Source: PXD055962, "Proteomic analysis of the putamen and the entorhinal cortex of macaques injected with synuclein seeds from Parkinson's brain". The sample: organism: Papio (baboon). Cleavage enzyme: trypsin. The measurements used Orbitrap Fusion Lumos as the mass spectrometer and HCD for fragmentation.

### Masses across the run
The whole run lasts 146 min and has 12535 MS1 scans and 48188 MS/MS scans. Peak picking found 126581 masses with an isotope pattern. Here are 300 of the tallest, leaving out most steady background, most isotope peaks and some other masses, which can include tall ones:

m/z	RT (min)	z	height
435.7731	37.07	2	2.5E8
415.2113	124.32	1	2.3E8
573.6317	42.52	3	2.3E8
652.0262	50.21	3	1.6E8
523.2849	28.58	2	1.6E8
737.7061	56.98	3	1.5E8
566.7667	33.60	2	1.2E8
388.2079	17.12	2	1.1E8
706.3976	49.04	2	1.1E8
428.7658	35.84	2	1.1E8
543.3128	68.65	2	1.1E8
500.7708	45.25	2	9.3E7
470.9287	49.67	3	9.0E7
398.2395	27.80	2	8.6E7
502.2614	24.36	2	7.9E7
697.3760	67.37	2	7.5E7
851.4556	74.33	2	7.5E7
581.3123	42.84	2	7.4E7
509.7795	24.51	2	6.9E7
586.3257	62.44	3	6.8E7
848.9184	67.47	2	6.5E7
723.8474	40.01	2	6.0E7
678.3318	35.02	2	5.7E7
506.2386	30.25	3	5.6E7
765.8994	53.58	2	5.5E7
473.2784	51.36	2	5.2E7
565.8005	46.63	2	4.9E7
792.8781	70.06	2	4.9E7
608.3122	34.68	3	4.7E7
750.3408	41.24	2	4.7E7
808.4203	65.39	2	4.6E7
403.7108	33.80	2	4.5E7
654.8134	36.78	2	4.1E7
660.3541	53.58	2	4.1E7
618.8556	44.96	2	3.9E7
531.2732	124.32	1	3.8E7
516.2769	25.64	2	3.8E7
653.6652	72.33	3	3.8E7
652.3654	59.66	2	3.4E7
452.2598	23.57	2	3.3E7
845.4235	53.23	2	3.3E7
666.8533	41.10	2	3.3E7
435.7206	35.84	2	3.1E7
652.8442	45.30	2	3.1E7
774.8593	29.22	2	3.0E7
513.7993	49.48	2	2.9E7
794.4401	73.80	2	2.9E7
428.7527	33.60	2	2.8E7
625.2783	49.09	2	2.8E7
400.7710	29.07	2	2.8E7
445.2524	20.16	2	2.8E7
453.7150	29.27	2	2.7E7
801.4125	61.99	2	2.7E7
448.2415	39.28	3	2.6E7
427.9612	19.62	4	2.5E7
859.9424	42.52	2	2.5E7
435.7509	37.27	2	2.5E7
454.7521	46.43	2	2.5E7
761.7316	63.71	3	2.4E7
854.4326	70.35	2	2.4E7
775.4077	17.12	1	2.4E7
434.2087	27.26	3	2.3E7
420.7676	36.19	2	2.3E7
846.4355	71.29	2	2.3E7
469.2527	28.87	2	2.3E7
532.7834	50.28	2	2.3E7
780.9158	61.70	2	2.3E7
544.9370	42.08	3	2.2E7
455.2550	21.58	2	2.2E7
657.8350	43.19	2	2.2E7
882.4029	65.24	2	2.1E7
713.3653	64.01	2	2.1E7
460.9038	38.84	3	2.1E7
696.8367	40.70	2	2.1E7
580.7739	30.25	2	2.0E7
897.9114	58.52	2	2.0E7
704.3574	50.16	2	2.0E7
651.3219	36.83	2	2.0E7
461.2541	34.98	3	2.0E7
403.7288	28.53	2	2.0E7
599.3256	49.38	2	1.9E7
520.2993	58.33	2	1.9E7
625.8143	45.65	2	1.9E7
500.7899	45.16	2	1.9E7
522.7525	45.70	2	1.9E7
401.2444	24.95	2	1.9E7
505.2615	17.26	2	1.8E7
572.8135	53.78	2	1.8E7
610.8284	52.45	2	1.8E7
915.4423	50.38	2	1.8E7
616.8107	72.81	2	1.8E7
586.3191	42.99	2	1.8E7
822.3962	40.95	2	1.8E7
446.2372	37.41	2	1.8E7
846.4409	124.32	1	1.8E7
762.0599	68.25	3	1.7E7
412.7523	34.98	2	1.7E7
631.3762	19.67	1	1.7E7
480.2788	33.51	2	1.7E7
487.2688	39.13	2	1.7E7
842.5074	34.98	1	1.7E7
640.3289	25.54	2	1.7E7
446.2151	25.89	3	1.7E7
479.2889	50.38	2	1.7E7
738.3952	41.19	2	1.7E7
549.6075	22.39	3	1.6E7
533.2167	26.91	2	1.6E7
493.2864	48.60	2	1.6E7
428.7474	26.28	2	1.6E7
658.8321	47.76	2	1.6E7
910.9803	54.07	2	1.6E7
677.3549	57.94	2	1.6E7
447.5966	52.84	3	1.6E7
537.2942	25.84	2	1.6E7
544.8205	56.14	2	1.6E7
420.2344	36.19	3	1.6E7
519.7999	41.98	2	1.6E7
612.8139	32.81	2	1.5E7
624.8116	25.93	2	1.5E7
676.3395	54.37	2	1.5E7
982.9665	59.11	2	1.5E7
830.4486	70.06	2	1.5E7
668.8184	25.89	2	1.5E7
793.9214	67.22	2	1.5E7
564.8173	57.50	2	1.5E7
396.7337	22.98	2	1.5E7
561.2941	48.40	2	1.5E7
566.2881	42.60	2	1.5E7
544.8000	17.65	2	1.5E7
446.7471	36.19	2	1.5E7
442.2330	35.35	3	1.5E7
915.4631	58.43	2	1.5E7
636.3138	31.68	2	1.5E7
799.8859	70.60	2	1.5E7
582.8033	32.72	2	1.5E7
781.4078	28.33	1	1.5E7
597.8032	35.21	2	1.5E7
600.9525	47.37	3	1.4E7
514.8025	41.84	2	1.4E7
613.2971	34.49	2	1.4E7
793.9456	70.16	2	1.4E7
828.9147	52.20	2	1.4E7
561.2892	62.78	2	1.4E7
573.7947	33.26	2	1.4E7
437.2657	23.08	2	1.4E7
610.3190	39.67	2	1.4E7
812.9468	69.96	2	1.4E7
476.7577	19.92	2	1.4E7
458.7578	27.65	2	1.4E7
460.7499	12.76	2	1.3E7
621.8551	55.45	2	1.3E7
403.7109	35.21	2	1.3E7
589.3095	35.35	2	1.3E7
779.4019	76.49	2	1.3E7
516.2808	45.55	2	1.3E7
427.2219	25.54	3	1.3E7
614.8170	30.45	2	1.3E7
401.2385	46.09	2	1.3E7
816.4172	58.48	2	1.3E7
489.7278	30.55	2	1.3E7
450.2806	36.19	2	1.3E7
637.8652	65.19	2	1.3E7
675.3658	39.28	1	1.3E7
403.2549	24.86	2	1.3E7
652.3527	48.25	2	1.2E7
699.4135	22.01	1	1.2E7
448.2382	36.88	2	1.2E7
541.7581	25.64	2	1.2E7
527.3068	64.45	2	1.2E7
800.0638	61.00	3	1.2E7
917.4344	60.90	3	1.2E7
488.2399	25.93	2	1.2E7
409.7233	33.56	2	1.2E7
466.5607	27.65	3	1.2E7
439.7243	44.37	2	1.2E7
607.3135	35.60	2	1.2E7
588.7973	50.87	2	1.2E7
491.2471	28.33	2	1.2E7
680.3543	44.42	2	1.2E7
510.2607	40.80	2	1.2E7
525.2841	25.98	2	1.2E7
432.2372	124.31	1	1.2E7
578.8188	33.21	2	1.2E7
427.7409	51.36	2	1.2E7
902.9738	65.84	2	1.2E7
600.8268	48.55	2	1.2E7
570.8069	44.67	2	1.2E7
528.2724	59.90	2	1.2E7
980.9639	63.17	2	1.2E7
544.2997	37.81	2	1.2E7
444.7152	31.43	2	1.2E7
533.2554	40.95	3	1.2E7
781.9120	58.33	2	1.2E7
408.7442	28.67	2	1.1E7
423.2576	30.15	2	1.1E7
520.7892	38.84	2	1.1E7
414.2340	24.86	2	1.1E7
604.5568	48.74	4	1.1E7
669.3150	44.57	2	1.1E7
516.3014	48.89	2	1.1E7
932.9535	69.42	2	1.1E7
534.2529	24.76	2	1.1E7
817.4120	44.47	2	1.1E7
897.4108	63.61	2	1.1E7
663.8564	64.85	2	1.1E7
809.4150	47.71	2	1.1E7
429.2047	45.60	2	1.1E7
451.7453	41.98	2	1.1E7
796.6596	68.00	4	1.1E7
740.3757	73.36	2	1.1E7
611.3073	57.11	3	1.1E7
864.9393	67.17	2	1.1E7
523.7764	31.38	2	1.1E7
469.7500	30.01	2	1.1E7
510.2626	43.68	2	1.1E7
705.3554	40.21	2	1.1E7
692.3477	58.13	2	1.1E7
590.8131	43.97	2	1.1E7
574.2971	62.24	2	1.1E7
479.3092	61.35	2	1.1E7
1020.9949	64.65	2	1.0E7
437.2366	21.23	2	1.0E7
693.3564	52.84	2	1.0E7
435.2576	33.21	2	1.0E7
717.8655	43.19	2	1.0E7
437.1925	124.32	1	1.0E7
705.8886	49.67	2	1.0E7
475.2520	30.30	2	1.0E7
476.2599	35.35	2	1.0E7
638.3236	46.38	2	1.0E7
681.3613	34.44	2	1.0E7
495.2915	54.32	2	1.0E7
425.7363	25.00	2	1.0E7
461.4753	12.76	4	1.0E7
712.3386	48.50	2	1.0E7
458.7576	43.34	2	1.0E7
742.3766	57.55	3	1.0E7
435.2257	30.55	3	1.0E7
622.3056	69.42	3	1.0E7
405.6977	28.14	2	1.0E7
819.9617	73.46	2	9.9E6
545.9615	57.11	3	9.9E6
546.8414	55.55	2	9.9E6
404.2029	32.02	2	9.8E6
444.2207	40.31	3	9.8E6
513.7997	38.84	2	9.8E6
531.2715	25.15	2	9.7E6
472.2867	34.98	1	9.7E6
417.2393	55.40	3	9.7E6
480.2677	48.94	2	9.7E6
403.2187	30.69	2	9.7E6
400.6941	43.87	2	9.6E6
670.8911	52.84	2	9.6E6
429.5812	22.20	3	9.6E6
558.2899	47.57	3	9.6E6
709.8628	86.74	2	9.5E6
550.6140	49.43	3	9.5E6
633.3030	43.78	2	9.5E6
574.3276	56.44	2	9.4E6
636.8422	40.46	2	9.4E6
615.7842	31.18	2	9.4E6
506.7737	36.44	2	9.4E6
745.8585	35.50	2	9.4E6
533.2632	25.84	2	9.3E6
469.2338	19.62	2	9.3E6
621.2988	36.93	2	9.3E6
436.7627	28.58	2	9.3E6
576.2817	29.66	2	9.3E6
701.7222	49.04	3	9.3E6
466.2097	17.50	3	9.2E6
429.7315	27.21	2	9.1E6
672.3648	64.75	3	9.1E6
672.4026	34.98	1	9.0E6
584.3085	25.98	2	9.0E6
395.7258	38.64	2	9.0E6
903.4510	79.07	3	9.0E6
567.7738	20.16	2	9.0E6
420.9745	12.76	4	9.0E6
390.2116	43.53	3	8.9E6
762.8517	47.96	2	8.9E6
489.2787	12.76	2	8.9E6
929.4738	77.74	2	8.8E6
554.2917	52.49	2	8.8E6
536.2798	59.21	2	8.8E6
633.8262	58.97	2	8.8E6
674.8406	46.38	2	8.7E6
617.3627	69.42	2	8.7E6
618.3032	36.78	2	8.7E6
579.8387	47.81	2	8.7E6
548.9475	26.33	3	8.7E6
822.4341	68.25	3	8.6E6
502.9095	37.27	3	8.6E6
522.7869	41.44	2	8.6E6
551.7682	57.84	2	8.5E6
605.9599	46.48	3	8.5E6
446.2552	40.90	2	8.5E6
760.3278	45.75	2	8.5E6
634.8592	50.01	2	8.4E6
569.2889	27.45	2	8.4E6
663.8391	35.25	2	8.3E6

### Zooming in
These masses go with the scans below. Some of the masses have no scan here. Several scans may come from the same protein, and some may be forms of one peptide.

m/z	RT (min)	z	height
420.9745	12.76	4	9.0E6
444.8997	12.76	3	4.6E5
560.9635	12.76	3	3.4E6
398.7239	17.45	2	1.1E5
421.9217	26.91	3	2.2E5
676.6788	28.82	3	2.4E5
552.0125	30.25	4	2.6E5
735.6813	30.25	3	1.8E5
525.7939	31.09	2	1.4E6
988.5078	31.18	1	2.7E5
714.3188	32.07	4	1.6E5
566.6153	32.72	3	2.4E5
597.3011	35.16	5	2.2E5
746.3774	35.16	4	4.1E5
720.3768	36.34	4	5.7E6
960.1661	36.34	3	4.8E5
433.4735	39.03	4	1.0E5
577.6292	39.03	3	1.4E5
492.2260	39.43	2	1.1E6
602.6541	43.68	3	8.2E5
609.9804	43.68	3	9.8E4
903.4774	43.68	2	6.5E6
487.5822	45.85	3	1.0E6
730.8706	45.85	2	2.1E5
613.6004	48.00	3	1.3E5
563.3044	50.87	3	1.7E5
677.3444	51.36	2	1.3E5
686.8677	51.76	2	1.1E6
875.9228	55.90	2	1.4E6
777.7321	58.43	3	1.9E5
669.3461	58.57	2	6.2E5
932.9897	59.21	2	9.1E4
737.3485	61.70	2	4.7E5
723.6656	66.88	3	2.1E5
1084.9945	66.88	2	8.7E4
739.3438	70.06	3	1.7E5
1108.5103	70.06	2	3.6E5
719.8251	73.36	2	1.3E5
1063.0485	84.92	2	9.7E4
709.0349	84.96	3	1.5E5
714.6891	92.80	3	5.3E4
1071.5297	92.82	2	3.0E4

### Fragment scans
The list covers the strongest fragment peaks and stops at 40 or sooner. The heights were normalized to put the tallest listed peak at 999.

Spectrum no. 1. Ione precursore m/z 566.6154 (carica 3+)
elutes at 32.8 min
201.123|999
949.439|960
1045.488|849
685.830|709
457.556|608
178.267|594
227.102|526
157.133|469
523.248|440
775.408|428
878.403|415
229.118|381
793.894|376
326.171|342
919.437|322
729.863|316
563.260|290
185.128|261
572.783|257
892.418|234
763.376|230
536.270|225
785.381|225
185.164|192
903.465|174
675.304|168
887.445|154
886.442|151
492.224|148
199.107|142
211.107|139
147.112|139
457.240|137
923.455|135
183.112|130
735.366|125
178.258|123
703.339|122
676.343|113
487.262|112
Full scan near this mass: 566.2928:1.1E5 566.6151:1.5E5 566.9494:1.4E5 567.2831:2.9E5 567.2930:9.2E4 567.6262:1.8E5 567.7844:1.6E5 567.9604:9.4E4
Possible sequences:
- EVVPEVPEEQGSKDR 90%
Annotated peaks: y9 = 1045.488; y9^2 = 523.248; y10^2 = 572.783; y12^2 = 685.830; y12^3 = 457.556; y13^2 = 735.366; b2 = 229.118; y4-H2O = 487.262; b2-H2O = 211.107; b5-H2O = 536.270; a2 = 201.123; internal VPE = 326.171

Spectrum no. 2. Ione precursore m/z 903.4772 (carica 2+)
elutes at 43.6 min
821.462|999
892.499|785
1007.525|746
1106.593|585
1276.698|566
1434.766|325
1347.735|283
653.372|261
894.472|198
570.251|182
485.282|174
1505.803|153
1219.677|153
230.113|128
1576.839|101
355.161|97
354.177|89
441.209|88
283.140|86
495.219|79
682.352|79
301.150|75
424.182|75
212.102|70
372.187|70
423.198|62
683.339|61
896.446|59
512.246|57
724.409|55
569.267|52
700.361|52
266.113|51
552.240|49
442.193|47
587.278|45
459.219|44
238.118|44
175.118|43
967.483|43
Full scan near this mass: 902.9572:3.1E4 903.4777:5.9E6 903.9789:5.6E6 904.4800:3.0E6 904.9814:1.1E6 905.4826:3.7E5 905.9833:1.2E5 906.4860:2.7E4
Possible sequences:
- QTAASAGLVDAPAPAPAAAR 99%
Annotated peaks: y1 = 175.118; y5 = 485.282; y7 = 653.372; y8 = 724.409; y9 = 821.462; y10 = 892.499; y11 = 1007.525; y12 = 1106.593; y13 = 1219.677; y14 = 1276.698; y15 = 1347.735; y16 = 1434.766; y17 = 1505.803; y18 = 1576.839; b2 = 230.113; b3 = 301.150; b4 = 372.187; b5 = 459.219; b7 = 587.278; b8 = 700.361; b2-H2O = 212.102; b3-H2O = 283.140; b4-H2O = 354.177; b4-NH3 = 355.161; b5-H2O = 441.209; b5-NH3 = 442.193; b6-H2O = 512.246; b7-H2O = 569.267; b7-NH3 = 570.251; b8-H2O = 682.352; b8-NH3 = 683.339; b10-H2O = 896.446; b11-H2O = 967.483; prec-H2O^2 = 894.472

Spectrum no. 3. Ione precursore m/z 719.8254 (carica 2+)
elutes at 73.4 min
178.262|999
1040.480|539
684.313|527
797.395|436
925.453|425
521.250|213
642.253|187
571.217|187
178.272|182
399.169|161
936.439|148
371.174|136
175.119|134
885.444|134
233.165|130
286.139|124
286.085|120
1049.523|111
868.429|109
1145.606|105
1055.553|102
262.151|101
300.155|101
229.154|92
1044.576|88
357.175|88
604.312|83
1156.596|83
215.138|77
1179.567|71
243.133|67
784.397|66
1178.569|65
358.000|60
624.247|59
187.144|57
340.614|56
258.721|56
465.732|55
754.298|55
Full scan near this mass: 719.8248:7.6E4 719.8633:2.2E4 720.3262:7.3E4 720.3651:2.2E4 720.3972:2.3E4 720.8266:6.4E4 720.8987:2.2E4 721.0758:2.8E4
Possible sequences:
- C[Pyro-carbamidomethyl]AALDGAIYC[Carbamidomethyl]VSR 70%
Annotated peaks: y1 = 175.119; y2 = 262.151; y4 = 521.250; y5 = 684.313; y6 = 797.395; y7 = 868.429; y8 = 925.453; y9 = 1040.480; b3 = 286.085; b4 = 399.169; b6 = 571.217; b7 = 642.253; b7-H2O = 624.247; a4 = 371.174; internal LDG = 286.139; internal ALD = 300.155; internal ALDG = 357.175

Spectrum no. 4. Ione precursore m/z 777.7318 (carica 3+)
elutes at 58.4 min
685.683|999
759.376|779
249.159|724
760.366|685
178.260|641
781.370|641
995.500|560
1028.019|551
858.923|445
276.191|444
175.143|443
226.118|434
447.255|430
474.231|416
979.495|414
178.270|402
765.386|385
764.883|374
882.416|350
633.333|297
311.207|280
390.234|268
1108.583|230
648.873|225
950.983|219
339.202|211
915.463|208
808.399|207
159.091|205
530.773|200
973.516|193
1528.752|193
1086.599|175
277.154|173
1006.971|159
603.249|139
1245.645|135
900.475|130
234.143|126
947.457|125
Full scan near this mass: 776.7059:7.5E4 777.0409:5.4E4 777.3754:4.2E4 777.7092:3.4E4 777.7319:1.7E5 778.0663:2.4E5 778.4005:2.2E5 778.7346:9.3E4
Possible sequences:
- YLPGAITSPGEHILTPESSFSK 99%
Annotated peaks: y2 = 234.143; y7 = 781.370; y8 = 882.416; y9 = 995.500; y10 = 1108.583; y11 = 1245.645; y14 = 1528.752; y14^2 = 764.883; y15^2 = 808.399; y16^2 = 858.923; y17^2 = 915.463; y18^2 = 950.983; y19^2 = 979.495; y20^2 = 1028.019; y20^3 = 685.683; b2 = 277.154; b9 = 900.475; a2 = 249.159; internal PGA = 226.118; internal LPGA = 339.202; y14^2 iso1 = 765.386

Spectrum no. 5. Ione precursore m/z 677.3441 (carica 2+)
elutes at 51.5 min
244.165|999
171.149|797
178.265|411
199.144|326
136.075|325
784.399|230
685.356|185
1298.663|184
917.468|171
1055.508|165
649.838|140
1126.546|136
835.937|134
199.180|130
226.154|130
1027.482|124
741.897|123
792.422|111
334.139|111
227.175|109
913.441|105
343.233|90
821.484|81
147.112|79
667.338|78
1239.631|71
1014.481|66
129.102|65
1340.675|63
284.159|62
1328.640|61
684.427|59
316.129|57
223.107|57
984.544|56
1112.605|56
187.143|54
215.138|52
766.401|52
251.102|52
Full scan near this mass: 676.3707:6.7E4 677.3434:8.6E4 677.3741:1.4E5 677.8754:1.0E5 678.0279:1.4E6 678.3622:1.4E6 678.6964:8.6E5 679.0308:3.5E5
Possible sequences:
- GAAGALM[Oxidation]VYDITR 90%
Annotated peaks: y5 = 667.338; y6 = 766.401; y7 = 913.441; Imm-Y = 136.075
Another precursor seems to contribute: VVYSTLAGEQYHEVLVPK (3+, m/z 678.03): y1 = 147.112; b2 = 199.144; y2 = 244.165; y3 = 343.233; y6 = 684.427; y7 = 821.484; y9 = 1112.605

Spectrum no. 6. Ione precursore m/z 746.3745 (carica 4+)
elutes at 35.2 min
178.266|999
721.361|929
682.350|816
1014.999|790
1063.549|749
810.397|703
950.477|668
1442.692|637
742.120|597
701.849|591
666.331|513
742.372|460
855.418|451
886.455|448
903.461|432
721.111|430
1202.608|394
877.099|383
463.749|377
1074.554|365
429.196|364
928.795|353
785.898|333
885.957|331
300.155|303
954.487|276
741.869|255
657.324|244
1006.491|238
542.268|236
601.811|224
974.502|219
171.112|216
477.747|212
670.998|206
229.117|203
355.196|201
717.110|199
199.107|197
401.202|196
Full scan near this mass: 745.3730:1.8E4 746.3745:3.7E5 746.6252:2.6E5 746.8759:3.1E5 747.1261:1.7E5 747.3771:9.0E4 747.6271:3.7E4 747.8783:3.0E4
Possible sequences:
- TPGVGKEDAVEETVKPGPEEGTLEKEEK 90%
Annotated peaks: y13 = 1442.692; y14^2 = 785.898; y16^2 = 885.957; y17^2 = 950.477; y18^2 = 1014.999; y26^3 = 928.795; y27^4 = 721.111; b2 = 199.107; b4 = 355.196; b9 = 855.418; b10 = 954.487; b10^2 = 477.747; b11^2 = 542.268; y18-NH3^2 = 1006.491; a2 = 171.112; prec-H2O^4 = 741.869; prec-NH3^4 = 742.120; internal AVE = 300.155; internal EGTL = 401.202; internal AVEE = 429.196; y27^4 iso1 = 721.361; prec-NH3^4 iso1 = 742.372; y16^2 iso1 = 886.455

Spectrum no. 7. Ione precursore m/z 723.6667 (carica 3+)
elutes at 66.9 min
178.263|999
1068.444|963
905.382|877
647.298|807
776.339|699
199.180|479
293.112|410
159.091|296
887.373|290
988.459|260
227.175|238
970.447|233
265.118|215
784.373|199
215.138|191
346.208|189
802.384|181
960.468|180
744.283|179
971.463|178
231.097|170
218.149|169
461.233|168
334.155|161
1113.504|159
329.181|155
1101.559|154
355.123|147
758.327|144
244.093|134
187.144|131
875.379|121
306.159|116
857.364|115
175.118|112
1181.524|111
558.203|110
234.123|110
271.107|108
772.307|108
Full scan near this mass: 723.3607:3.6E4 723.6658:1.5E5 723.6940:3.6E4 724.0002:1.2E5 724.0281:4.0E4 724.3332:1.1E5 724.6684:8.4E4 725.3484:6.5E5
Possible sequences:
- LLTETEDWLYEEGEDQAK 99%
Annotated peaks: y2 = 218.149; y3 = 346.208; y4 = 461.233; y6 = 647.298; y7 = 776.339; y8 = 905.382; y9 = 1068.444; y10 = 1181.524; b2 = 227.175; b7 = 802.384; b8 = 988.459; y3-NH3 = 329.181; y7-H2O = 758.327; y8-H2O = 887.373; b7-H2O = 784.373; b8-H2O = 970.447; a2 = 199.180; a8 = 960.468; internal LT-CO = 187.144; internal LT = 215.138; internal TE = 231.097; internal DQ = 244.093; internal YE-CO = 265.118; internal YE = 293.112; Imm-W = 159.091

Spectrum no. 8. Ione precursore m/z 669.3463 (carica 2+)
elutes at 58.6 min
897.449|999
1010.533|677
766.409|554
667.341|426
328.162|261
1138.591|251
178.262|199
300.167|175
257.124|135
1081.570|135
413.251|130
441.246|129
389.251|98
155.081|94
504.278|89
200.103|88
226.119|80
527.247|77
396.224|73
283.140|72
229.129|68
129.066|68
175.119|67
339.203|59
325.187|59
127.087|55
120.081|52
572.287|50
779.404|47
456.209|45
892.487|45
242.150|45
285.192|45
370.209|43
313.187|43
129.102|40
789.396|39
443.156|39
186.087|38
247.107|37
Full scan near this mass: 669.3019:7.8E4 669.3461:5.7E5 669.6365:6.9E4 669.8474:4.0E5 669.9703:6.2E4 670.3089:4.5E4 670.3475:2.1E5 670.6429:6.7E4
Compared with scan 5, this peptide measures about 16.00 Da lighter. The peaks in common include scan 5's y5 and y6. Moved by the same mass: scan 5's y7 to 897.449.
Possible sequences:
- GAAGALMVYDITR 99%
Annotated peaks: y1 = 175.119; y3 = 389.251; y4 = 504.278; y5 = 667.341; y6 = 766.409; y7 = 897.449; y8 = 1010.533; y9 = 1081.570; y10 = 1138.591; b2 = 129.066; b3 = 200.103; b4 = 257.124; b5 = 328.162; b6 = 441.246; b7 = 572.287; a4 = 229.129; a5 = 300.167; a6 = 413.251; internal GAL = 242.150; internal AGAL = 313.187

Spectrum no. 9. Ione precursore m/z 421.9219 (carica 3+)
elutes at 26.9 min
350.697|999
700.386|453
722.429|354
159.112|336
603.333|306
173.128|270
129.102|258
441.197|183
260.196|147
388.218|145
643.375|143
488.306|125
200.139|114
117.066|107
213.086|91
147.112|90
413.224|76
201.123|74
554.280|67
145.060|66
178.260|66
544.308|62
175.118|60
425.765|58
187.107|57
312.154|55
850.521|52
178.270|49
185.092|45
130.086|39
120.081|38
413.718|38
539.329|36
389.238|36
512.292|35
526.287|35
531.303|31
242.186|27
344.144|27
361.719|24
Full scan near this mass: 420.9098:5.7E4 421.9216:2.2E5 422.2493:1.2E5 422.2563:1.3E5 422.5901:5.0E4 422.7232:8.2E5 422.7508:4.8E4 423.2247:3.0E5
Possible sequences:
- SVNIKPLVTHR 99%
Annotated peaks: y1 = 175.118; y3 = 413.224; y4 = 512.292; y6 = 722.429; y6^2 = 361.719; y7 = 850.521; y7^2 = 425.765; y9^2 = 539.329; b2 = 187.107; a2 = 159.112

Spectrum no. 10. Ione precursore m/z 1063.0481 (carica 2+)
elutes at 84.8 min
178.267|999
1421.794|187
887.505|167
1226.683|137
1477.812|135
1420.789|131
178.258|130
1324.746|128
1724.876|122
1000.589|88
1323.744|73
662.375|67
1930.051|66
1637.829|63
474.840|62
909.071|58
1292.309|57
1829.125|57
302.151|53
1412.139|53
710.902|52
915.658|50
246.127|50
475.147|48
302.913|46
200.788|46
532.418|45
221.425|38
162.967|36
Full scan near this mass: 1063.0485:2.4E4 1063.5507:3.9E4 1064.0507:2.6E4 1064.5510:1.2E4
Possible sequences:
- MGLVSC[Carbamidomethyl]GPPPELPLAQVFGR 90%
Annotated peaks: y8 = 887.505; y9 = 1000.589; y11 = 1226.683; y12 = 1323.744; y12^2 = 662.375; y13 = 1420.789; y13^2 = 710.902; y14 = 1477.812; y15 = 1637.829; y16 = 1724.876; b3 = 302.151; y13 iso1 = 1421.794

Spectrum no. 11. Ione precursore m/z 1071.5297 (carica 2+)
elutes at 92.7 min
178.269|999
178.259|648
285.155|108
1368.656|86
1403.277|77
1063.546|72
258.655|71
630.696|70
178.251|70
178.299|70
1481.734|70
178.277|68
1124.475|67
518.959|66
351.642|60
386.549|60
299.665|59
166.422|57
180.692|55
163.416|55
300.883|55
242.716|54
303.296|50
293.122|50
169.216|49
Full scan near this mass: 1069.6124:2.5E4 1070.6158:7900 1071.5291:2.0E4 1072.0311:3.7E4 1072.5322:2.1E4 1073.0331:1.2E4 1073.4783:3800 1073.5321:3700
Possible sequences:
- NAVTQFISSMSASADVLAMAK 60%
Annotated peaks: y11 = 1063.546; y14 = 1368.656; y15 = 1481.734; b3 = 285.155

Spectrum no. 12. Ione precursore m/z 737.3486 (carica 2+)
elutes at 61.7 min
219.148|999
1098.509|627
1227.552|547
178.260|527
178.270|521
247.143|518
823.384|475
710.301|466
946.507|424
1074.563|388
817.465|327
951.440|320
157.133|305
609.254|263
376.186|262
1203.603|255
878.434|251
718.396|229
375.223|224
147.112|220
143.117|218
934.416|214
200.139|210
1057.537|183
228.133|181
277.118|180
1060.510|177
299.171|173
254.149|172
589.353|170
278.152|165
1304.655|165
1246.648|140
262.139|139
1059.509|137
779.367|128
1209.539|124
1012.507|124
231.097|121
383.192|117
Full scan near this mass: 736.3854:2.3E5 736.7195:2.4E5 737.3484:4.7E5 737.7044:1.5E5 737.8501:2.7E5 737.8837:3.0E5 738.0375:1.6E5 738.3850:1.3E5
Possible sequences:
- VFEFQLTSEDMK 99%
Annotated peaks: y1 = 147.112; y2 = 278.152; y5 = 609.254; y6 = 710.301; y7 = 823.384; y8 = 951.440; y9 = 1098.509; y10 = 1227.552; b2 = 247.143; b3 = 376.186; y8-NH3 = 934.416; y10-H2O = 1209.539; a2 = 219.148; internal FE = 277.118

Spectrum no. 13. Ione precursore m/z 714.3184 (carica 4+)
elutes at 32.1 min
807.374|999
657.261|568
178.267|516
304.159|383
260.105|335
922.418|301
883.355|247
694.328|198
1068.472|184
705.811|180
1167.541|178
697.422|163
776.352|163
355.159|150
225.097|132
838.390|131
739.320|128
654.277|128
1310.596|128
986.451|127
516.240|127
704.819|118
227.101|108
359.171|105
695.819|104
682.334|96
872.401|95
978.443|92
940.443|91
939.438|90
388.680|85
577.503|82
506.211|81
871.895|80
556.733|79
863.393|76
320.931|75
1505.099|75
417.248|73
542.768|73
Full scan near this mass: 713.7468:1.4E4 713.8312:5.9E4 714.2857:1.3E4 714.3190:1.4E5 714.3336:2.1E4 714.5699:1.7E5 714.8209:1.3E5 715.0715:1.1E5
Possible sequences:
- SHATMEPEQTEPEQREPTPYPDER 90%
Annotated peaks: y2 = 304.159; y4 = 516.240; y6 = 776.352; y6^2 = 388.680; y11^2 = 694.328; y13^2 = 807.374; y14^2 = 871.895; y15^2 = 922.418; y16^2 = 986.451; b2 = 225.097; b6 = 657.261; b8 = 883.355; b9^2 = 506.211; b10^2 = 556.733; y14-NH3^2 = 863.393; internal EP = 227.101; internal PEQ = 355.159; y14^2 iso1 = 872.401

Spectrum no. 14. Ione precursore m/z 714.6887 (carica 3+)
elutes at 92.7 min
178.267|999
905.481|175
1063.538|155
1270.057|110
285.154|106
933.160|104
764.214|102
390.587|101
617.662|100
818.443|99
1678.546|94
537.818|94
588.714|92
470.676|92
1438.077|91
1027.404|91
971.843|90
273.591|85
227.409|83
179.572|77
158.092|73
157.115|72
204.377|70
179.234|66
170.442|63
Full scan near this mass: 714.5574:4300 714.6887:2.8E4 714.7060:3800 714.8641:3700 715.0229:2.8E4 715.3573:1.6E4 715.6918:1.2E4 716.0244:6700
Possible sequences:
- NAVTQFISSMSASADVLAMAK 60%
Annotated peaks: y8 = 818.443; y9 = 905.481; y11 = 1063.538; b3 = 285.154; a2 = 158.092

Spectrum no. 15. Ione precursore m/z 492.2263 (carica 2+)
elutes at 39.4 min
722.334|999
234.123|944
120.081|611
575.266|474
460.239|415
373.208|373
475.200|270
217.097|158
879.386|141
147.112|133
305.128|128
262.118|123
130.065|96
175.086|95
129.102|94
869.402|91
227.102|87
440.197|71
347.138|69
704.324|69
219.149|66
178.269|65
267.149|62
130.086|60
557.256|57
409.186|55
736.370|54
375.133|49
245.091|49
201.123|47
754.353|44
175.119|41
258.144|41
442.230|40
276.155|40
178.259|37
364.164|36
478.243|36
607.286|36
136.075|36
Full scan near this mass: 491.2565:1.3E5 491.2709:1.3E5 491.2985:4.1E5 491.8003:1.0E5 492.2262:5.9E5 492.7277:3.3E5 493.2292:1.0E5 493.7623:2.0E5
Possible sequences:
- NFFDSPEK 99%
Annotated peaks: y1 = 147.112; y2 = 276.155; y3 = 373.208; y4 = 460.239; y5 = 575.266; y6 = 722.334; y7 = 869.402; b2 = 262.118; b3 = 409.186; y1-H2O = 129.102; y1-NH3 = 130.086; y2-H2O = 258.144; y4-H2O = 442.230; y5-H2O = 557.256; y6-H2O = 704.324; b2-NH3 = 245.091; a2 = 234.123; internal PE = 227.102; Imm-F = 120.081

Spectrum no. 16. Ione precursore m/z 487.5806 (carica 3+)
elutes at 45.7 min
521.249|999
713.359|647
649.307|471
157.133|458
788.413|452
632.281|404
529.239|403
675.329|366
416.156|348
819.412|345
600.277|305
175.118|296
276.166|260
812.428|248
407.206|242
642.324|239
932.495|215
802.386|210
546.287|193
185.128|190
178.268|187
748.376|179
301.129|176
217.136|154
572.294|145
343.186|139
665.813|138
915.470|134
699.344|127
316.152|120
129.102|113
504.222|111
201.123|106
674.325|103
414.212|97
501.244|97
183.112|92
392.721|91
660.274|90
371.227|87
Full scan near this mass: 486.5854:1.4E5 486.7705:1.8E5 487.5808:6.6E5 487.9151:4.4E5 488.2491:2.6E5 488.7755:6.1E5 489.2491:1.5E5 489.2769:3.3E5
Possible sequences:
- LDYHIAVQNMTR 99%
Annotated peaks: y1 = 175.118; y2 = 276.166; y3 = 407.206; y4 = 521.249; y5 = 649.307; y6 = 748.376; y7 = 819.412; y8 = 932.495; y11^2 = 674.325; b4 = 529.239; b5 = 642.324; b6 = 713.359; b7 = 812.428; y4-NH3 = 504.222; y5-NH3 = 632.281; y5-H2O^2 = 316.152; y7-NH3 = 802.386; y8-NH3 = 915.470; y11-NH3^2 = 665.813; a2 = 201.123; a4 = 501.244; internal IA-CO = 157.133; internal IA = 185.128; internal YH = 301.129; internal YHI = 414.212; internal DYH = 416.156

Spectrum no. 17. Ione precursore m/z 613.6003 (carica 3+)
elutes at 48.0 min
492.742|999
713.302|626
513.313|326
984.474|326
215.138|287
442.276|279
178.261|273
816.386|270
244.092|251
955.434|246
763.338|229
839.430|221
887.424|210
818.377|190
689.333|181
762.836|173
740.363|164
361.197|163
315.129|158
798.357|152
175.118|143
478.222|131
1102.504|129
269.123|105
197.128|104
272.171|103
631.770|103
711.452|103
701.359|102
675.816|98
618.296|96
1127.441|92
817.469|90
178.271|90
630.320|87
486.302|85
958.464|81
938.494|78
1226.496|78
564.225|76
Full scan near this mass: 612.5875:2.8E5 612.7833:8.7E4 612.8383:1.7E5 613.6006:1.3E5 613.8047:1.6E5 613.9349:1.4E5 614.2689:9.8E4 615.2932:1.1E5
Possible sequences:
- GDAAVYC[Carbamidomethyl]FHEAAGEWR 99%
Annotated peaks: y1 = 175.118; y2 = 361.197; y5 = 618.296; y6 = 689.333; y7 = 818.377; y8 = 955.434; y8^2 = 478.222; y9 = 1102.504; y10^2 = 631.770; y11^2 = 713.302; y12^2 = 762.836; y13^2 = 798.357; b3 = 244.092; b4 = 315.129; y12^2 iso1 = 763.338
Another precursor seems to contribute: EIPADAPWEAK (2+, m/z 613.80): y5 = 630.320; y6 = 701.359; y7 = 816.386; y8 = 887.424; y9 = 984.474

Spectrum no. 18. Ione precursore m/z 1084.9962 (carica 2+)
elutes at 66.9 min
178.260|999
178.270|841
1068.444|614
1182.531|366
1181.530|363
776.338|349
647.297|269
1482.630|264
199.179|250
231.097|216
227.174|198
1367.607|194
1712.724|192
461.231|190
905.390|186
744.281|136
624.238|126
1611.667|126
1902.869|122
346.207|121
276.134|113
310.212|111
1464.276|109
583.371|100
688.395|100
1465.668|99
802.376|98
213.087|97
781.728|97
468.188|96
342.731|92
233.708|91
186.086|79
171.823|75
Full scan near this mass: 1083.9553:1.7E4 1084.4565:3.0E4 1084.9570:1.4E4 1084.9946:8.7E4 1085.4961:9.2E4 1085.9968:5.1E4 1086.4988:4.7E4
Same neutral mass as scan 7, in a different charge state and at about the same time. Recurring here: scan 7's b7, y3, y4, y6, y7, y8, y9 and y10.
Possible sequences:
- LLTETEDWLYEEGEDQAK 99%
Annotated peaks: y3 = 346.207; y4 = 461.231; y6 = 647.297; y7 = 776.338; y8 = 905.390; y9 = 1068.444; y10 = 1181.530; y11 = 1367.607; y12 = 1482.630; y13 = 1611.667; y14 = 1712.724; b2 = 227.174; b7 = 802.376; b3-H2O = 310.212; a2 = 199.179; internal TE-H2O = 213.087; internal TE = 231.097; y10 iso1 = 1182.531

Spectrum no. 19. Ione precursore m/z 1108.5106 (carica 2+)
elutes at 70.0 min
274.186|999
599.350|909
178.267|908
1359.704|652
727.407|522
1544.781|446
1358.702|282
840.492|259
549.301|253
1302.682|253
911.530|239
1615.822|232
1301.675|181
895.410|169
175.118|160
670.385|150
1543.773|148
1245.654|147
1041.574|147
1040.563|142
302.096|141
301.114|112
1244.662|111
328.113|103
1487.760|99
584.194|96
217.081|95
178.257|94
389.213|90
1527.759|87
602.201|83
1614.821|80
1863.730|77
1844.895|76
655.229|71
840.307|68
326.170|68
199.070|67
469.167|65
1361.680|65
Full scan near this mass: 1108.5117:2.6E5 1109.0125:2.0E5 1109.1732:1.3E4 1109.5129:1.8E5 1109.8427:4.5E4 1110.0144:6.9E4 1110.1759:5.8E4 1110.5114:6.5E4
Possible sequences:
- DGEAGGDAGQGGGFEALGAPLDVR 99%
Annotated peaks: y1 = 175.118; y2 = 274.186; y3 = 389.213; y5 = 599.350; y6 = 670.385; y7 = 727.407; y8 = 840.492; y9 = 911.530; y10 = 1040.563; y12 = 1244.662; y13 = 1301.675; y14 = 1358.702; y16 = 1543.773; y17 = 1614.821; b3 = 302.096; b7 = 602.201; b6-H2O = 469.167; b7-H2O = 584.194; b8-H2O = 655.229; b10-H2O = 840.307; internal AGGD = 301.114; internal PLD = 326.170; y10 iso1 = 1041.574; y13 iso1 = 1302.682

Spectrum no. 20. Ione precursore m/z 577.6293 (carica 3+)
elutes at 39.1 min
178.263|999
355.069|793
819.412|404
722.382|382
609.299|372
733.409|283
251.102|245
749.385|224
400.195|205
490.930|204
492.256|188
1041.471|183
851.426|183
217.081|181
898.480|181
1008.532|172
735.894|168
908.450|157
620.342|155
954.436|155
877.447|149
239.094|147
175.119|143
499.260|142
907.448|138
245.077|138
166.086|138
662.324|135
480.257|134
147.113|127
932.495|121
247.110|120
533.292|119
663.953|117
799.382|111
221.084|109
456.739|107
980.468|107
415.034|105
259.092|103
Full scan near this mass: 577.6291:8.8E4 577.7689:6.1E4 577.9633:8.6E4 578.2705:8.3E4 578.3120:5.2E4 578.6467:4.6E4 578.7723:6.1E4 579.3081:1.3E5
Compared with scan 16, the neutral mass is about 270.15 Da heavier. Shared peaks include that scan's y1, y7 and y8. Shifted by that mass: scan 16's b4 to 799.382 (b6 here).
Possible sequences:
- NRLDYHIAVQNMTR 90%
Annotated peaks: y1 = 175.119; y7 = 819.412; y8 = 932.495; b4 = 499.260; b5 = 662.324; b6 = 799.382; b6^2 = 400.195; b7^2 = 456.739; b8^2 = 492.256
Another precursor seems to contribute: SSEEIESAFR (2+, m/z 577.77): y4 = 480.257; y5 = 609.299; y6 = 722.382; y7 = 851.426; y8 = 980.468

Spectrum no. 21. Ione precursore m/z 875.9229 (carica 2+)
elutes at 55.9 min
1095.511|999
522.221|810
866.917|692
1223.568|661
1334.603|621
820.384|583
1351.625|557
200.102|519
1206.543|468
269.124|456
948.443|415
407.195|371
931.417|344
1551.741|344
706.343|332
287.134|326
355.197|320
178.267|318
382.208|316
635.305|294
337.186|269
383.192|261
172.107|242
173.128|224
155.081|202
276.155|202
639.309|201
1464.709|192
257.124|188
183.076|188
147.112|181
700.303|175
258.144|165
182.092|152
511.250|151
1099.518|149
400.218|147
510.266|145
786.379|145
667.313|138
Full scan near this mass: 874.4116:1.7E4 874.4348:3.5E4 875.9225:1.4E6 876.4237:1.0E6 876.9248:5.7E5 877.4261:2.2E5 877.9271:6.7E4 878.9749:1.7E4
Possible sequences:
- QASIQQFQNAIDMEK 99%
Annotated peaks: y1 = 147.112; y2 = 276.155; y3 = 407.195; y4 = 522.221; y5 = 635.305; y6 = 706.343; y7 = 820.384; y8 = 948.443; y9 = 1095.511; y10 = 1223.568; y11 = 1351.625; y12 = 1464.709; y13 = 1551.741; b2 = 200.102; b3 = 287.134; b4 = 400.218; y2-H2O = 258.144; y8-NH3 = 931.417; y10-NH3 = 1206.543; y11-NH3 = 1334.603; y11-H2O^2 = 667.313; b2-H2O = 182.092; b2-NH3 = 183.076; b3-H2O = 269.124; b4-H2O = 382.208; b4-NH3 = 383.192; b5-H2O = 510.266; b5-NH3 = 511.250; b6-NH3 = 639.309; b7-NH3 = 786.379; b10-NH3 = 1099.518; a2 = 172.107; prec-H2O^2 = 866.917; internal QQ = 257.124

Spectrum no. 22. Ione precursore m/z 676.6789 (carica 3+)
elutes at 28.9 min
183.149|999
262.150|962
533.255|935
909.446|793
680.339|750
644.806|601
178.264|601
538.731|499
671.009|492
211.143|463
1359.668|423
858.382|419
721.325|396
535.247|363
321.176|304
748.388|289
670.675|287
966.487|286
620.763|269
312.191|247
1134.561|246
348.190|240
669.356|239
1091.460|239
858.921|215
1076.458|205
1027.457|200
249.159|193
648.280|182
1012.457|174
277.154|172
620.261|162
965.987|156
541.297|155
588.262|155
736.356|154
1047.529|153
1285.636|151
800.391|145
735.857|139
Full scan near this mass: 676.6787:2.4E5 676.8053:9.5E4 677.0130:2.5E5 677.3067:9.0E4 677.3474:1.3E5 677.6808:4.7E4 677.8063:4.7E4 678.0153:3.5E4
Possible sequences:
- PLTTQQPQSGTLKDPDSSK 99%
Annotated peaks: y3 = 321.176; y5 = 533.255; y6 = 648.280; y10 = 1047.529; y11 = 1134.561; y13 = 1359.668; y13^2 = 680.339; y16^2 = 858.921; y17^2 = 909.446; y18^2 = 965.987; b2 = 211.143; b3 = 312.191; b5 = 541.297; b6 = 669.356; b14^2 = 748.388; y14-NH3^2 = 735.857; a2 = 183.149; prec-H2O^3 = 670.675; prec-NH3^3 = 671.009; y14-NH3^2 iso1 = 736.356; y18^2 iso1 = 966.487

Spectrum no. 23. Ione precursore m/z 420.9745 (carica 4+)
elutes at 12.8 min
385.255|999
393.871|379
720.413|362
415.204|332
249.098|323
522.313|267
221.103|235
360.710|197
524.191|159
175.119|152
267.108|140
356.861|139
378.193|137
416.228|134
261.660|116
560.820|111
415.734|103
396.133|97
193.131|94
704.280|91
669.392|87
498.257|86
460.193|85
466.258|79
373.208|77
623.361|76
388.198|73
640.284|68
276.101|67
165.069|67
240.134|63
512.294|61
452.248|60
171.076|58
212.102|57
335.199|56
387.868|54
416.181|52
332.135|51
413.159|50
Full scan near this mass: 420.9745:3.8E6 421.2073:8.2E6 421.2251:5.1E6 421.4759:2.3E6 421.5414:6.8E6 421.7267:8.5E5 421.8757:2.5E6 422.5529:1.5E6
Possible sequences:
- ESSEKPPEKPAKPEK 90%
Annotated peaks: y3 = 373.208; y6 = 669.392; y6^2 = 335.199; y9^2 = 512.294; y10^2 = 560.820

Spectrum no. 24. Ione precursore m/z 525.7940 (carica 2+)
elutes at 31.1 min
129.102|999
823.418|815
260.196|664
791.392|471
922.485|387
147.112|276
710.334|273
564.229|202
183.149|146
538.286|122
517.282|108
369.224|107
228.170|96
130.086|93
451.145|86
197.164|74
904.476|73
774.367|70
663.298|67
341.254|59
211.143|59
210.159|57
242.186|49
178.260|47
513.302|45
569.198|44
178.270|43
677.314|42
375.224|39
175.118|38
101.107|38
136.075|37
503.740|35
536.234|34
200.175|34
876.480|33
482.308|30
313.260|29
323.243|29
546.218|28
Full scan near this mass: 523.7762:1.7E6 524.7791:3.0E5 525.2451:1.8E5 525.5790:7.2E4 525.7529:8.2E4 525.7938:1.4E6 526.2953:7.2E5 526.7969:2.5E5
Possible sequences:
- KVLGDYDIK 99%
Annotated peaks: y1 = 147.112; y2 = 260.196; y3 = 375.224; y4 = 538.286; y6 = 710.334; y7 = 823.418; y8 = 922.485; b2 = 228.170; b3 = 341.254; b5 = 513.302; b7 = 791.392; b8 = 904.476; y1-H2O = 129.102; y1-NH3 = 130.086; y2-H2O = 242.186; b2-H2O = 210.159; b2-NH3 = 211.143; b3-H2O = 323.243; b7-NH3 = 774.367; a1 = 101.107; a2 = 200.175; a3 = 313.260; a8 = 876.480; prec-NH3^2 = 517.282; internal GDYD = 451.145; Imm-Y = 136.075

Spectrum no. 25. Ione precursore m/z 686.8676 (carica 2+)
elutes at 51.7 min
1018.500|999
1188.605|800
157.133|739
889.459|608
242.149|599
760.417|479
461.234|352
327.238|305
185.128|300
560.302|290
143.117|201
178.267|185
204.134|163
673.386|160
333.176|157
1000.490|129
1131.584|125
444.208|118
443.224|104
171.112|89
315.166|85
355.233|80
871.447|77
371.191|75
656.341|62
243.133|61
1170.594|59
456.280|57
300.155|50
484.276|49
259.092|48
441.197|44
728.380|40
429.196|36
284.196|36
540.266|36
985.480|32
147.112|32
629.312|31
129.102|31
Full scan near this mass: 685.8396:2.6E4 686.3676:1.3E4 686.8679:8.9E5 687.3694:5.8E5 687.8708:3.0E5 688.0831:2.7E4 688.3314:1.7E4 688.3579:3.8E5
Possible sequences:
- ALGLEESLVQEGK 99%
Annotated peaks: y1 = 147.112; y2 = 204.134; y3 = 333.176; y4 = 461.234; y5 = 560.302; y6 = 673.386; y7 = 760.417; y8 = 889.459; y9 = 1018.500; y10 = 1131.584; y11 = 1188.605; b2 = 185.128; b3 = 242.149; b4 = 355.233; b5 = 484.276; y1-H2O = 129.102; y3-H2O = 315.166; y4-H2O = 443.224; y4-NH3 = 444.208; y8-H2O = 871.447; y9-H2O = 1000.490; y11-H2O = 1170.594; a2 = 157.133; a4 = 327.238; a5 = 456.280; internal LG-CO = 143.117; internal LG = 171.112; internal LE = 243.133; internal EE = 259.092; internal LGL = 284.196; internal GLE = 300.155; internal GLEE = 429.196

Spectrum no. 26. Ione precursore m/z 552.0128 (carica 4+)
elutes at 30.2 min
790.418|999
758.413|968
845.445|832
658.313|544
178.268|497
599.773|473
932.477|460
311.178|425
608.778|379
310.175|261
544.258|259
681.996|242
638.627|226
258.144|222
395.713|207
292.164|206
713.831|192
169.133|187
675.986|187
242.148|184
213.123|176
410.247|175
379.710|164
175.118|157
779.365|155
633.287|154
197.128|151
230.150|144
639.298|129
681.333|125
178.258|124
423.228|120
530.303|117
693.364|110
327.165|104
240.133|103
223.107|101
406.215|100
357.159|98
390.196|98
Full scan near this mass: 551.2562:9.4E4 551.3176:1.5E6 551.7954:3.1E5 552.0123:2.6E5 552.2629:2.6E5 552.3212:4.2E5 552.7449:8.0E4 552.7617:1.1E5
Possible sequences:
- YKPVC[Carbamidomethyl]NQVEC[Carbamidomethyl]HPYLNQR 99%
Annotated peaks: y1 = 175.118; y4 = 530.303; y5 = 693.364; y6 = 790.418; y6^2 = 395.713; y8^2 = 544.258; y9^2 = 608.778; y10^2 = 658.313; y12^2 = 779.365; y15^3 = 638.627; b2 = 292.164; y9-H2O^2 = 599.773; y11-NH3^2 = 713.831; internal PVC[Carbamidomethyl] = 357.159

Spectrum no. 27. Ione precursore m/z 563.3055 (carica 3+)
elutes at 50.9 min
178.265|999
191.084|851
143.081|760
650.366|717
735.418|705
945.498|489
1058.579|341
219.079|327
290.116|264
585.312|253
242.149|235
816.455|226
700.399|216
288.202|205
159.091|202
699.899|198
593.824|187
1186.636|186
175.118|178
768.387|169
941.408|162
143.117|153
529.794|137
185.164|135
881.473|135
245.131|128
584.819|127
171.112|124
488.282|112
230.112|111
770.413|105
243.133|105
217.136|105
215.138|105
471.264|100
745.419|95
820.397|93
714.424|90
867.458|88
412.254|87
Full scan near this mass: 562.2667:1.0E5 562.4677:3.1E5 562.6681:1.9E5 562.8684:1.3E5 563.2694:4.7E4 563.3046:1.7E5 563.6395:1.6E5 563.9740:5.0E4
Possible sequences:
- SMAVLQIEAEKAELR 99%
Annotated peaks: y1 = 175.118; y2 = 288.202; y4 = 488.282; y6 = 745.419; y7 = 816.455; y8 = 945.498; y9 = 1058.579; y9^2 = 529.794; y10 = 1186.636; y10^2 = 593.824; y11^2 = 650.366; y12^2 = 699.899; y13^2 = 735.418; b2 = 219.079; b3 = 290.116; y10-H2O^2 = 584.819; y10-NH3^2 = 585.312; a2 = 191.084; internal AV-CO = 143.117; internal AV = 171.112; internal IE-CO = 215.138; internal LQ = 242.149; internal IE = 243.133; internal AVLQ = 412.254; y12^2 iso1 = 700.399

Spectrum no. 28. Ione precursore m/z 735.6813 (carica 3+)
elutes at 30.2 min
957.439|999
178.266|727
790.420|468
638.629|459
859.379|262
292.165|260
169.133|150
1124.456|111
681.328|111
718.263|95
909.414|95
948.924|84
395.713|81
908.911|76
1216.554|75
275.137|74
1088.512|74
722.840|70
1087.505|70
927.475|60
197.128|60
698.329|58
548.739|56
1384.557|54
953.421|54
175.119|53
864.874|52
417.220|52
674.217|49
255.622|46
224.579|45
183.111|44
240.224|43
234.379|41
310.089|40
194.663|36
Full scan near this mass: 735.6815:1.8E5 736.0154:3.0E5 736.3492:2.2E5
Same neutral mass as scan 26, in a different charge state and at about the same time. Shared peaks include scan 26's b2, y1, y6, y6^2 and y15^3.
Possible sequences:
- YKPVC[Carbamidomethyl]NQVEC[Carbamidomethyl]HPYLNQR 99%
Annotated peaks: y1 = 175.119; y3 = 417.220; y6 = 790.420; y6^2 = 395.713; y7 = 927.475; y8 = 1087.505; y9 = 1216.554; y13^2 = 859.379; y14^2 = 908.911; y15^2 = 957.439; y15^3 = 638.629; y16^3 = 681.328; b2 = 292.165; y15-NH3^2 = 948.924; b2-NH3 = 275.137; internal PV-CO = 169.133; internal PV = 197.128; internal PVC[Carbamidomethyl]NQV = 698.329; y14^2 iso1 = 909.414; y8 iso1 = 1088.512

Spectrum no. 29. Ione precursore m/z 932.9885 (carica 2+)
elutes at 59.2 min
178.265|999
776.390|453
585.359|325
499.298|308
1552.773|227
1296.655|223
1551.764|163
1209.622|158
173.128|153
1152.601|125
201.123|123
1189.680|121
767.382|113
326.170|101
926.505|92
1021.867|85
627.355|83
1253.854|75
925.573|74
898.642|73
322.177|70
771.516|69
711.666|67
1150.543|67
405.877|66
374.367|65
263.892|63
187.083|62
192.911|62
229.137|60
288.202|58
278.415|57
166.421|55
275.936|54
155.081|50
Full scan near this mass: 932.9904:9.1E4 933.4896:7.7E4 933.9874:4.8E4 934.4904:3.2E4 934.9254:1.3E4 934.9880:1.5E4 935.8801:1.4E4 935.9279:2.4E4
Possible sequences:
- SLLPGTSGPEDALQPVQR 90%
Annotated peaks: y4 = 499.298; y5 = 627.355; y8 = 926.505; y10 = 1152.601; y11 = 1209.622; y12 = 1296.655; y15 = 1551.764; y15^2 = 776.390; b2 = 201.123; y15-H2O^2 = 767.382; a2 = 173.128; y15 iso1 = 1552.773

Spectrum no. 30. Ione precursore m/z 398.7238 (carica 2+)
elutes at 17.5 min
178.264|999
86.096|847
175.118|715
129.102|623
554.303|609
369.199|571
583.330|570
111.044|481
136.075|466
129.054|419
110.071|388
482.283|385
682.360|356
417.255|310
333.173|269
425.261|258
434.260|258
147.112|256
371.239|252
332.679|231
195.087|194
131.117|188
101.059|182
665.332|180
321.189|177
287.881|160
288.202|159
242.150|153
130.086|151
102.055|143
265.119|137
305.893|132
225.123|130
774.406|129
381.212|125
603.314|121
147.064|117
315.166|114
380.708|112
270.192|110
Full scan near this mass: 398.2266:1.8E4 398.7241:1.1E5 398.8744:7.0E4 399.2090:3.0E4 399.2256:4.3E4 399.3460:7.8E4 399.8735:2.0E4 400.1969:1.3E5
Possible sequences:
- GGVTLGHR 95%
Annotated peaks: y1 = 175.118; y3 = 369.199; y4 = 482.283; y5 = 583.330; b4 = 315.166; Imm-L/I = 86.096; Imm-H = 110.071

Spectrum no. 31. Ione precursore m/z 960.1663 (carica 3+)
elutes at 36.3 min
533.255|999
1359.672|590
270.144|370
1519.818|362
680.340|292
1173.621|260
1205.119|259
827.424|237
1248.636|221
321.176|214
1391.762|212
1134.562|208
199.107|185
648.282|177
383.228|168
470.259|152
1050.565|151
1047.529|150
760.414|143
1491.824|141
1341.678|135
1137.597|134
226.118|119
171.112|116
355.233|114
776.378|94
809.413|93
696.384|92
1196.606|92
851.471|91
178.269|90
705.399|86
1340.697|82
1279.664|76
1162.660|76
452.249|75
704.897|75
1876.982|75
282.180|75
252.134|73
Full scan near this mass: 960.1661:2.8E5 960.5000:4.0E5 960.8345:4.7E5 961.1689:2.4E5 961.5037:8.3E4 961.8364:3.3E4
Against scan 22, this peptide measures about 850.46 Da heavier. The peaks in common include that scan's y3, y5, y6, y10, y11, y13 and y13^2. Moved by the same mass, divided by the ion's charge: scan 22's b3 to 1162.660 (b11 here), b5 to 1391.762 (b13 here), b6 to 1519.818 (b14 here), b14^2 to 1173.621 (b22^2 here).
Possible sequences:
- TPALSPQRPLTTQQPQSGTLKDPDSSK 99%
Annotated peaks: y3 = 321.176; y5 = 533.255; y6 = 648.282; y7 = 776.378; y10 = 1047.529; y11 = 1134.562; y13 = 1359.672; y13^2 = 680.340; y22^2 = 1205.119; y23^2 = 1248.636; y25^2 = 1340.697; b2 = 199.107; b3 = 270.144; b4 = 383.228; b5 = 470.259; b8 = 851.471; b11 = 1162.660; b13 = 1391.762; b13^2 = 696.384; b14 = 1519.818; b14^2 = 760.414; b22^2 = 1173.621; b24^2 = 1279.664; y22-NH3^2 = 1196.606; b3-H2O = 252.134; b5-H2O = 452.249; a2 = 171.112; a4 = 355.233; a14 = 1491.824; internal PQ = 226.118; internal PAL = 282.180

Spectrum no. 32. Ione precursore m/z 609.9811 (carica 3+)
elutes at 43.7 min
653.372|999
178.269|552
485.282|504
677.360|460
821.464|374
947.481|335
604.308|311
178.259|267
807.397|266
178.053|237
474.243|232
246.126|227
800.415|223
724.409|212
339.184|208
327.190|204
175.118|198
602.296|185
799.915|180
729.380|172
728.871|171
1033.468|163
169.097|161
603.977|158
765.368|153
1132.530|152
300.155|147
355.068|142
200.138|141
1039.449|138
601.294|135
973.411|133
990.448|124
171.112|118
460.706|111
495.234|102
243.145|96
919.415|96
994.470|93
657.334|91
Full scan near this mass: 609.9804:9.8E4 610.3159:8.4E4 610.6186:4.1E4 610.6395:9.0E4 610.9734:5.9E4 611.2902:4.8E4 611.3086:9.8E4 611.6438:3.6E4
Possible sequences:
- QTAASAGLVDAPAPAPAAAR + a sodium ion in place of a proton (+21.982 Da) (site open) 40%
Annotated peaks: y1 = 175.118; y5 = 485.282; y5^2 = 243.145; y7 = 653.372; y7^2 = 327.190; y8 = 724.409; y9 = 821.464; y18^2 = 799.915; b10-NH3 = 919.415; b11-NH3 = 990.448; prec-H2O^3 = 603.977; prec-NH3^3 = 604.308; internal AP = 169.097; internal GL = 171.112; y18^2 iso1 = 800.415

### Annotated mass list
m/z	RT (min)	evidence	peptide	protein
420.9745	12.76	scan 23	ESSEKPPEKPAKPEK	MAP1A
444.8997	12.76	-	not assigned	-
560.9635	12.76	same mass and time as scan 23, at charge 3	ESSEKPPEKPAKPEK	MAP1A
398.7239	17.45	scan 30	GGVTLGHR	SORD
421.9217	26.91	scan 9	SVNIKPLVTHR	SORD
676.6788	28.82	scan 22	PLTTQQPQSGTLKDPDSSK	SYN2
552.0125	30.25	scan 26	YKPVC[Carbamidomethyl]NQVEC[Carbamidomethyl]HPYLNQR	AKR1C1
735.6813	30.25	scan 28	YKPVC[Carbamidomethyl]NQVEC[Carbamidomethyl]HPYLNQR	AKR1C1
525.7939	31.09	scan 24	KVLGDYDIK	SYN2
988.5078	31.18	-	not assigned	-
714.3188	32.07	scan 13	SHATMEPEQTEPEQREPTPYPDER	MAP1A
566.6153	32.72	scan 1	EVVPEVPEEQGSKDR	MAP1A
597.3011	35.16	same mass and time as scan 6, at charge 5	TPGVGKEDAVEETVKPGPEEGTLEKEEK	MAP1A
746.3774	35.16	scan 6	TPGVGKEDAVEETVKPGPEEGTLEKEEK	MAP1A
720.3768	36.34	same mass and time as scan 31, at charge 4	TPALSPQRPLTTQQPQSGTLKDPDSSK	SYN2
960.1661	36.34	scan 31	TPALSPQRPLTTQQPQSGTLKDPDSSK	SYN2
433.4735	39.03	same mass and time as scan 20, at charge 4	NRLDYHIAVQNMTR	ATP5PB
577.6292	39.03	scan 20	NRLDYHIAVQNMTR	ATP5PB
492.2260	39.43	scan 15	NFFDSPEK	NDUFB5
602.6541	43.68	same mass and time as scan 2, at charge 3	QTAASAGLVDAPAPAPAAAR	SYN2
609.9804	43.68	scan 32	QTAASAGLVDAPAPAPAAAR with a sodium ion in place of a proton (+21.982 Da); the site is not settled (only a guess)	SYN2, if the peptide is right
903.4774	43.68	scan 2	QTAASAGLVDAPAPAPAAAR	SYN2
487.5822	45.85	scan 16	LDYHIAVQNMTR	ATP5PB
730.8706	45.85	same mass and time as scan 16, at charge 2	LDYHIAVQNMTR	ATP5PB
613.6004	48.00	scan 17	GDAAVYC[Carbamidomethyl]FHEAAGEWR	KBTBD11
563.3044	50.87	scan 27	SMAVLQIEAEKAELR	NDUFB5
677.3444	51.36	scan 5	GAAGALM[Oxidation]VYDITR	RAB14
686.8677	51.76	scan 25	ALGLEESLVQEGK	MAP1A
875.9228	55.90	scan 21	QASIQQFQNAIDMEK	ATP5PB
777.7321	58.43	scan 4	YLPGAITSPGEHILTPESSFSK	MAP1A
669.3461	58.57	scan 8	GAAGALMVYDITR	RAB14
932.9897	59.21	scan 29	SLLPGTSGPEDALQPVQR	AKAP12
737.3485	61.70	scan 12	VFEFQLTSEDMK	AKR1C1
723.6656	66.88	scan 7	LLTETEDWLYEEGEDQAK	HSPH1
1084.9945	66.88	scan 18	LLTETEDWLYEEGEDQAK	HSPH1
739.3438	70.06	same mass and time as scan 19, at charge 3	DGEAGGDAGQGGGFEALGAPLDVR	KBTBD11
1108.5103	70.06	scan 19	DGEAGGDAGQGGGFEALGAPLDVR	KBTBD11
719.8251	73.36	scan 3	C[Pyro-carbamidomethyl]AALDGAIYC[Carbamidomethyl]VSR (uncertain)	KBTBD11, if the peptide is right
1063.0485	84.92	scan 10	MGLVSC[Carbamidomethyl]GPPPELPLAQVFGR	BCAN
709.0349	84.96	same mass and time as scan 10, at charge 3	MGLVSC[Carbamidomethyl]GPPPELPLAQVFGR	BCAN
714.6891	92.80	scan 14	NAVTQFISSMSASADVLAMAK (uncertain)	UQCRFS1, if the peptide is right
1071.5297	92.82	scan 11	NAVTQFISSMSASADVLAMAK (uncertain)	UQCRFS1, if the peptide is right

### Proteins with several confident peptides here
- Scans 1, 4, 6, 13, 23 and 25: 6 peptides of Microtubule associated protein 1A (MAP1A, A0A096NSP2, Papio anubis). These scans cover residues 365-379, 594-608, 1036-1063, 1304-1325, 1635-1647 and 1955-1978 of its 2818 residues.
- Scans 2, 22, 24 and 31: 4 peptides of Synapsin-2 (SYN2, A0A096MUZ6, Papio anubis). These scans cover residues 94-113, 136-144 and 423-449 of its 584 residues. Scan 32 may belong here too.
- Scans 9 and 30: 2 peptides of Sorbitol dehydrogenase (SORD, A0A2I3MAV2, Papio anubis). These scans cover residues 168-175 and 315-325 of its 357 residues.
- Scans 12, 26 and 28: 2 peptides of Aldo-keto reductase family 1 member C1 (AKR1C1, A0A2I3LFF3, Papio anubis). These scans cover residues 184-200 and 283-294 of its 380 residues.
- Scans 15 and 27: 2 peptides of NADH dehydrogenase [ubiquinone] 1 beta subcomplex subunit 5, mitochondrial (NDUFB5, A0A096N104, Papio anubis). These scans cover residues 124-131 and 136-150 of its 189 residues.
- Scans 16, 20 and 21: 3 peptides of ATP synthase subunit b (ATP5PB, A0A096N2L0, Papio anubis). These scans cover residues 140-154 and 195-208 of its 256 residues.
- Scans 17 and 19: 2 peptides of Kelch repeat and BTB domain containing 11 (KBTBD11, A0A2I3MDD5, Papio anubis). These scans cover residues 323-338 and 578-601 of its 623 residues. Scan 3 may belong here too.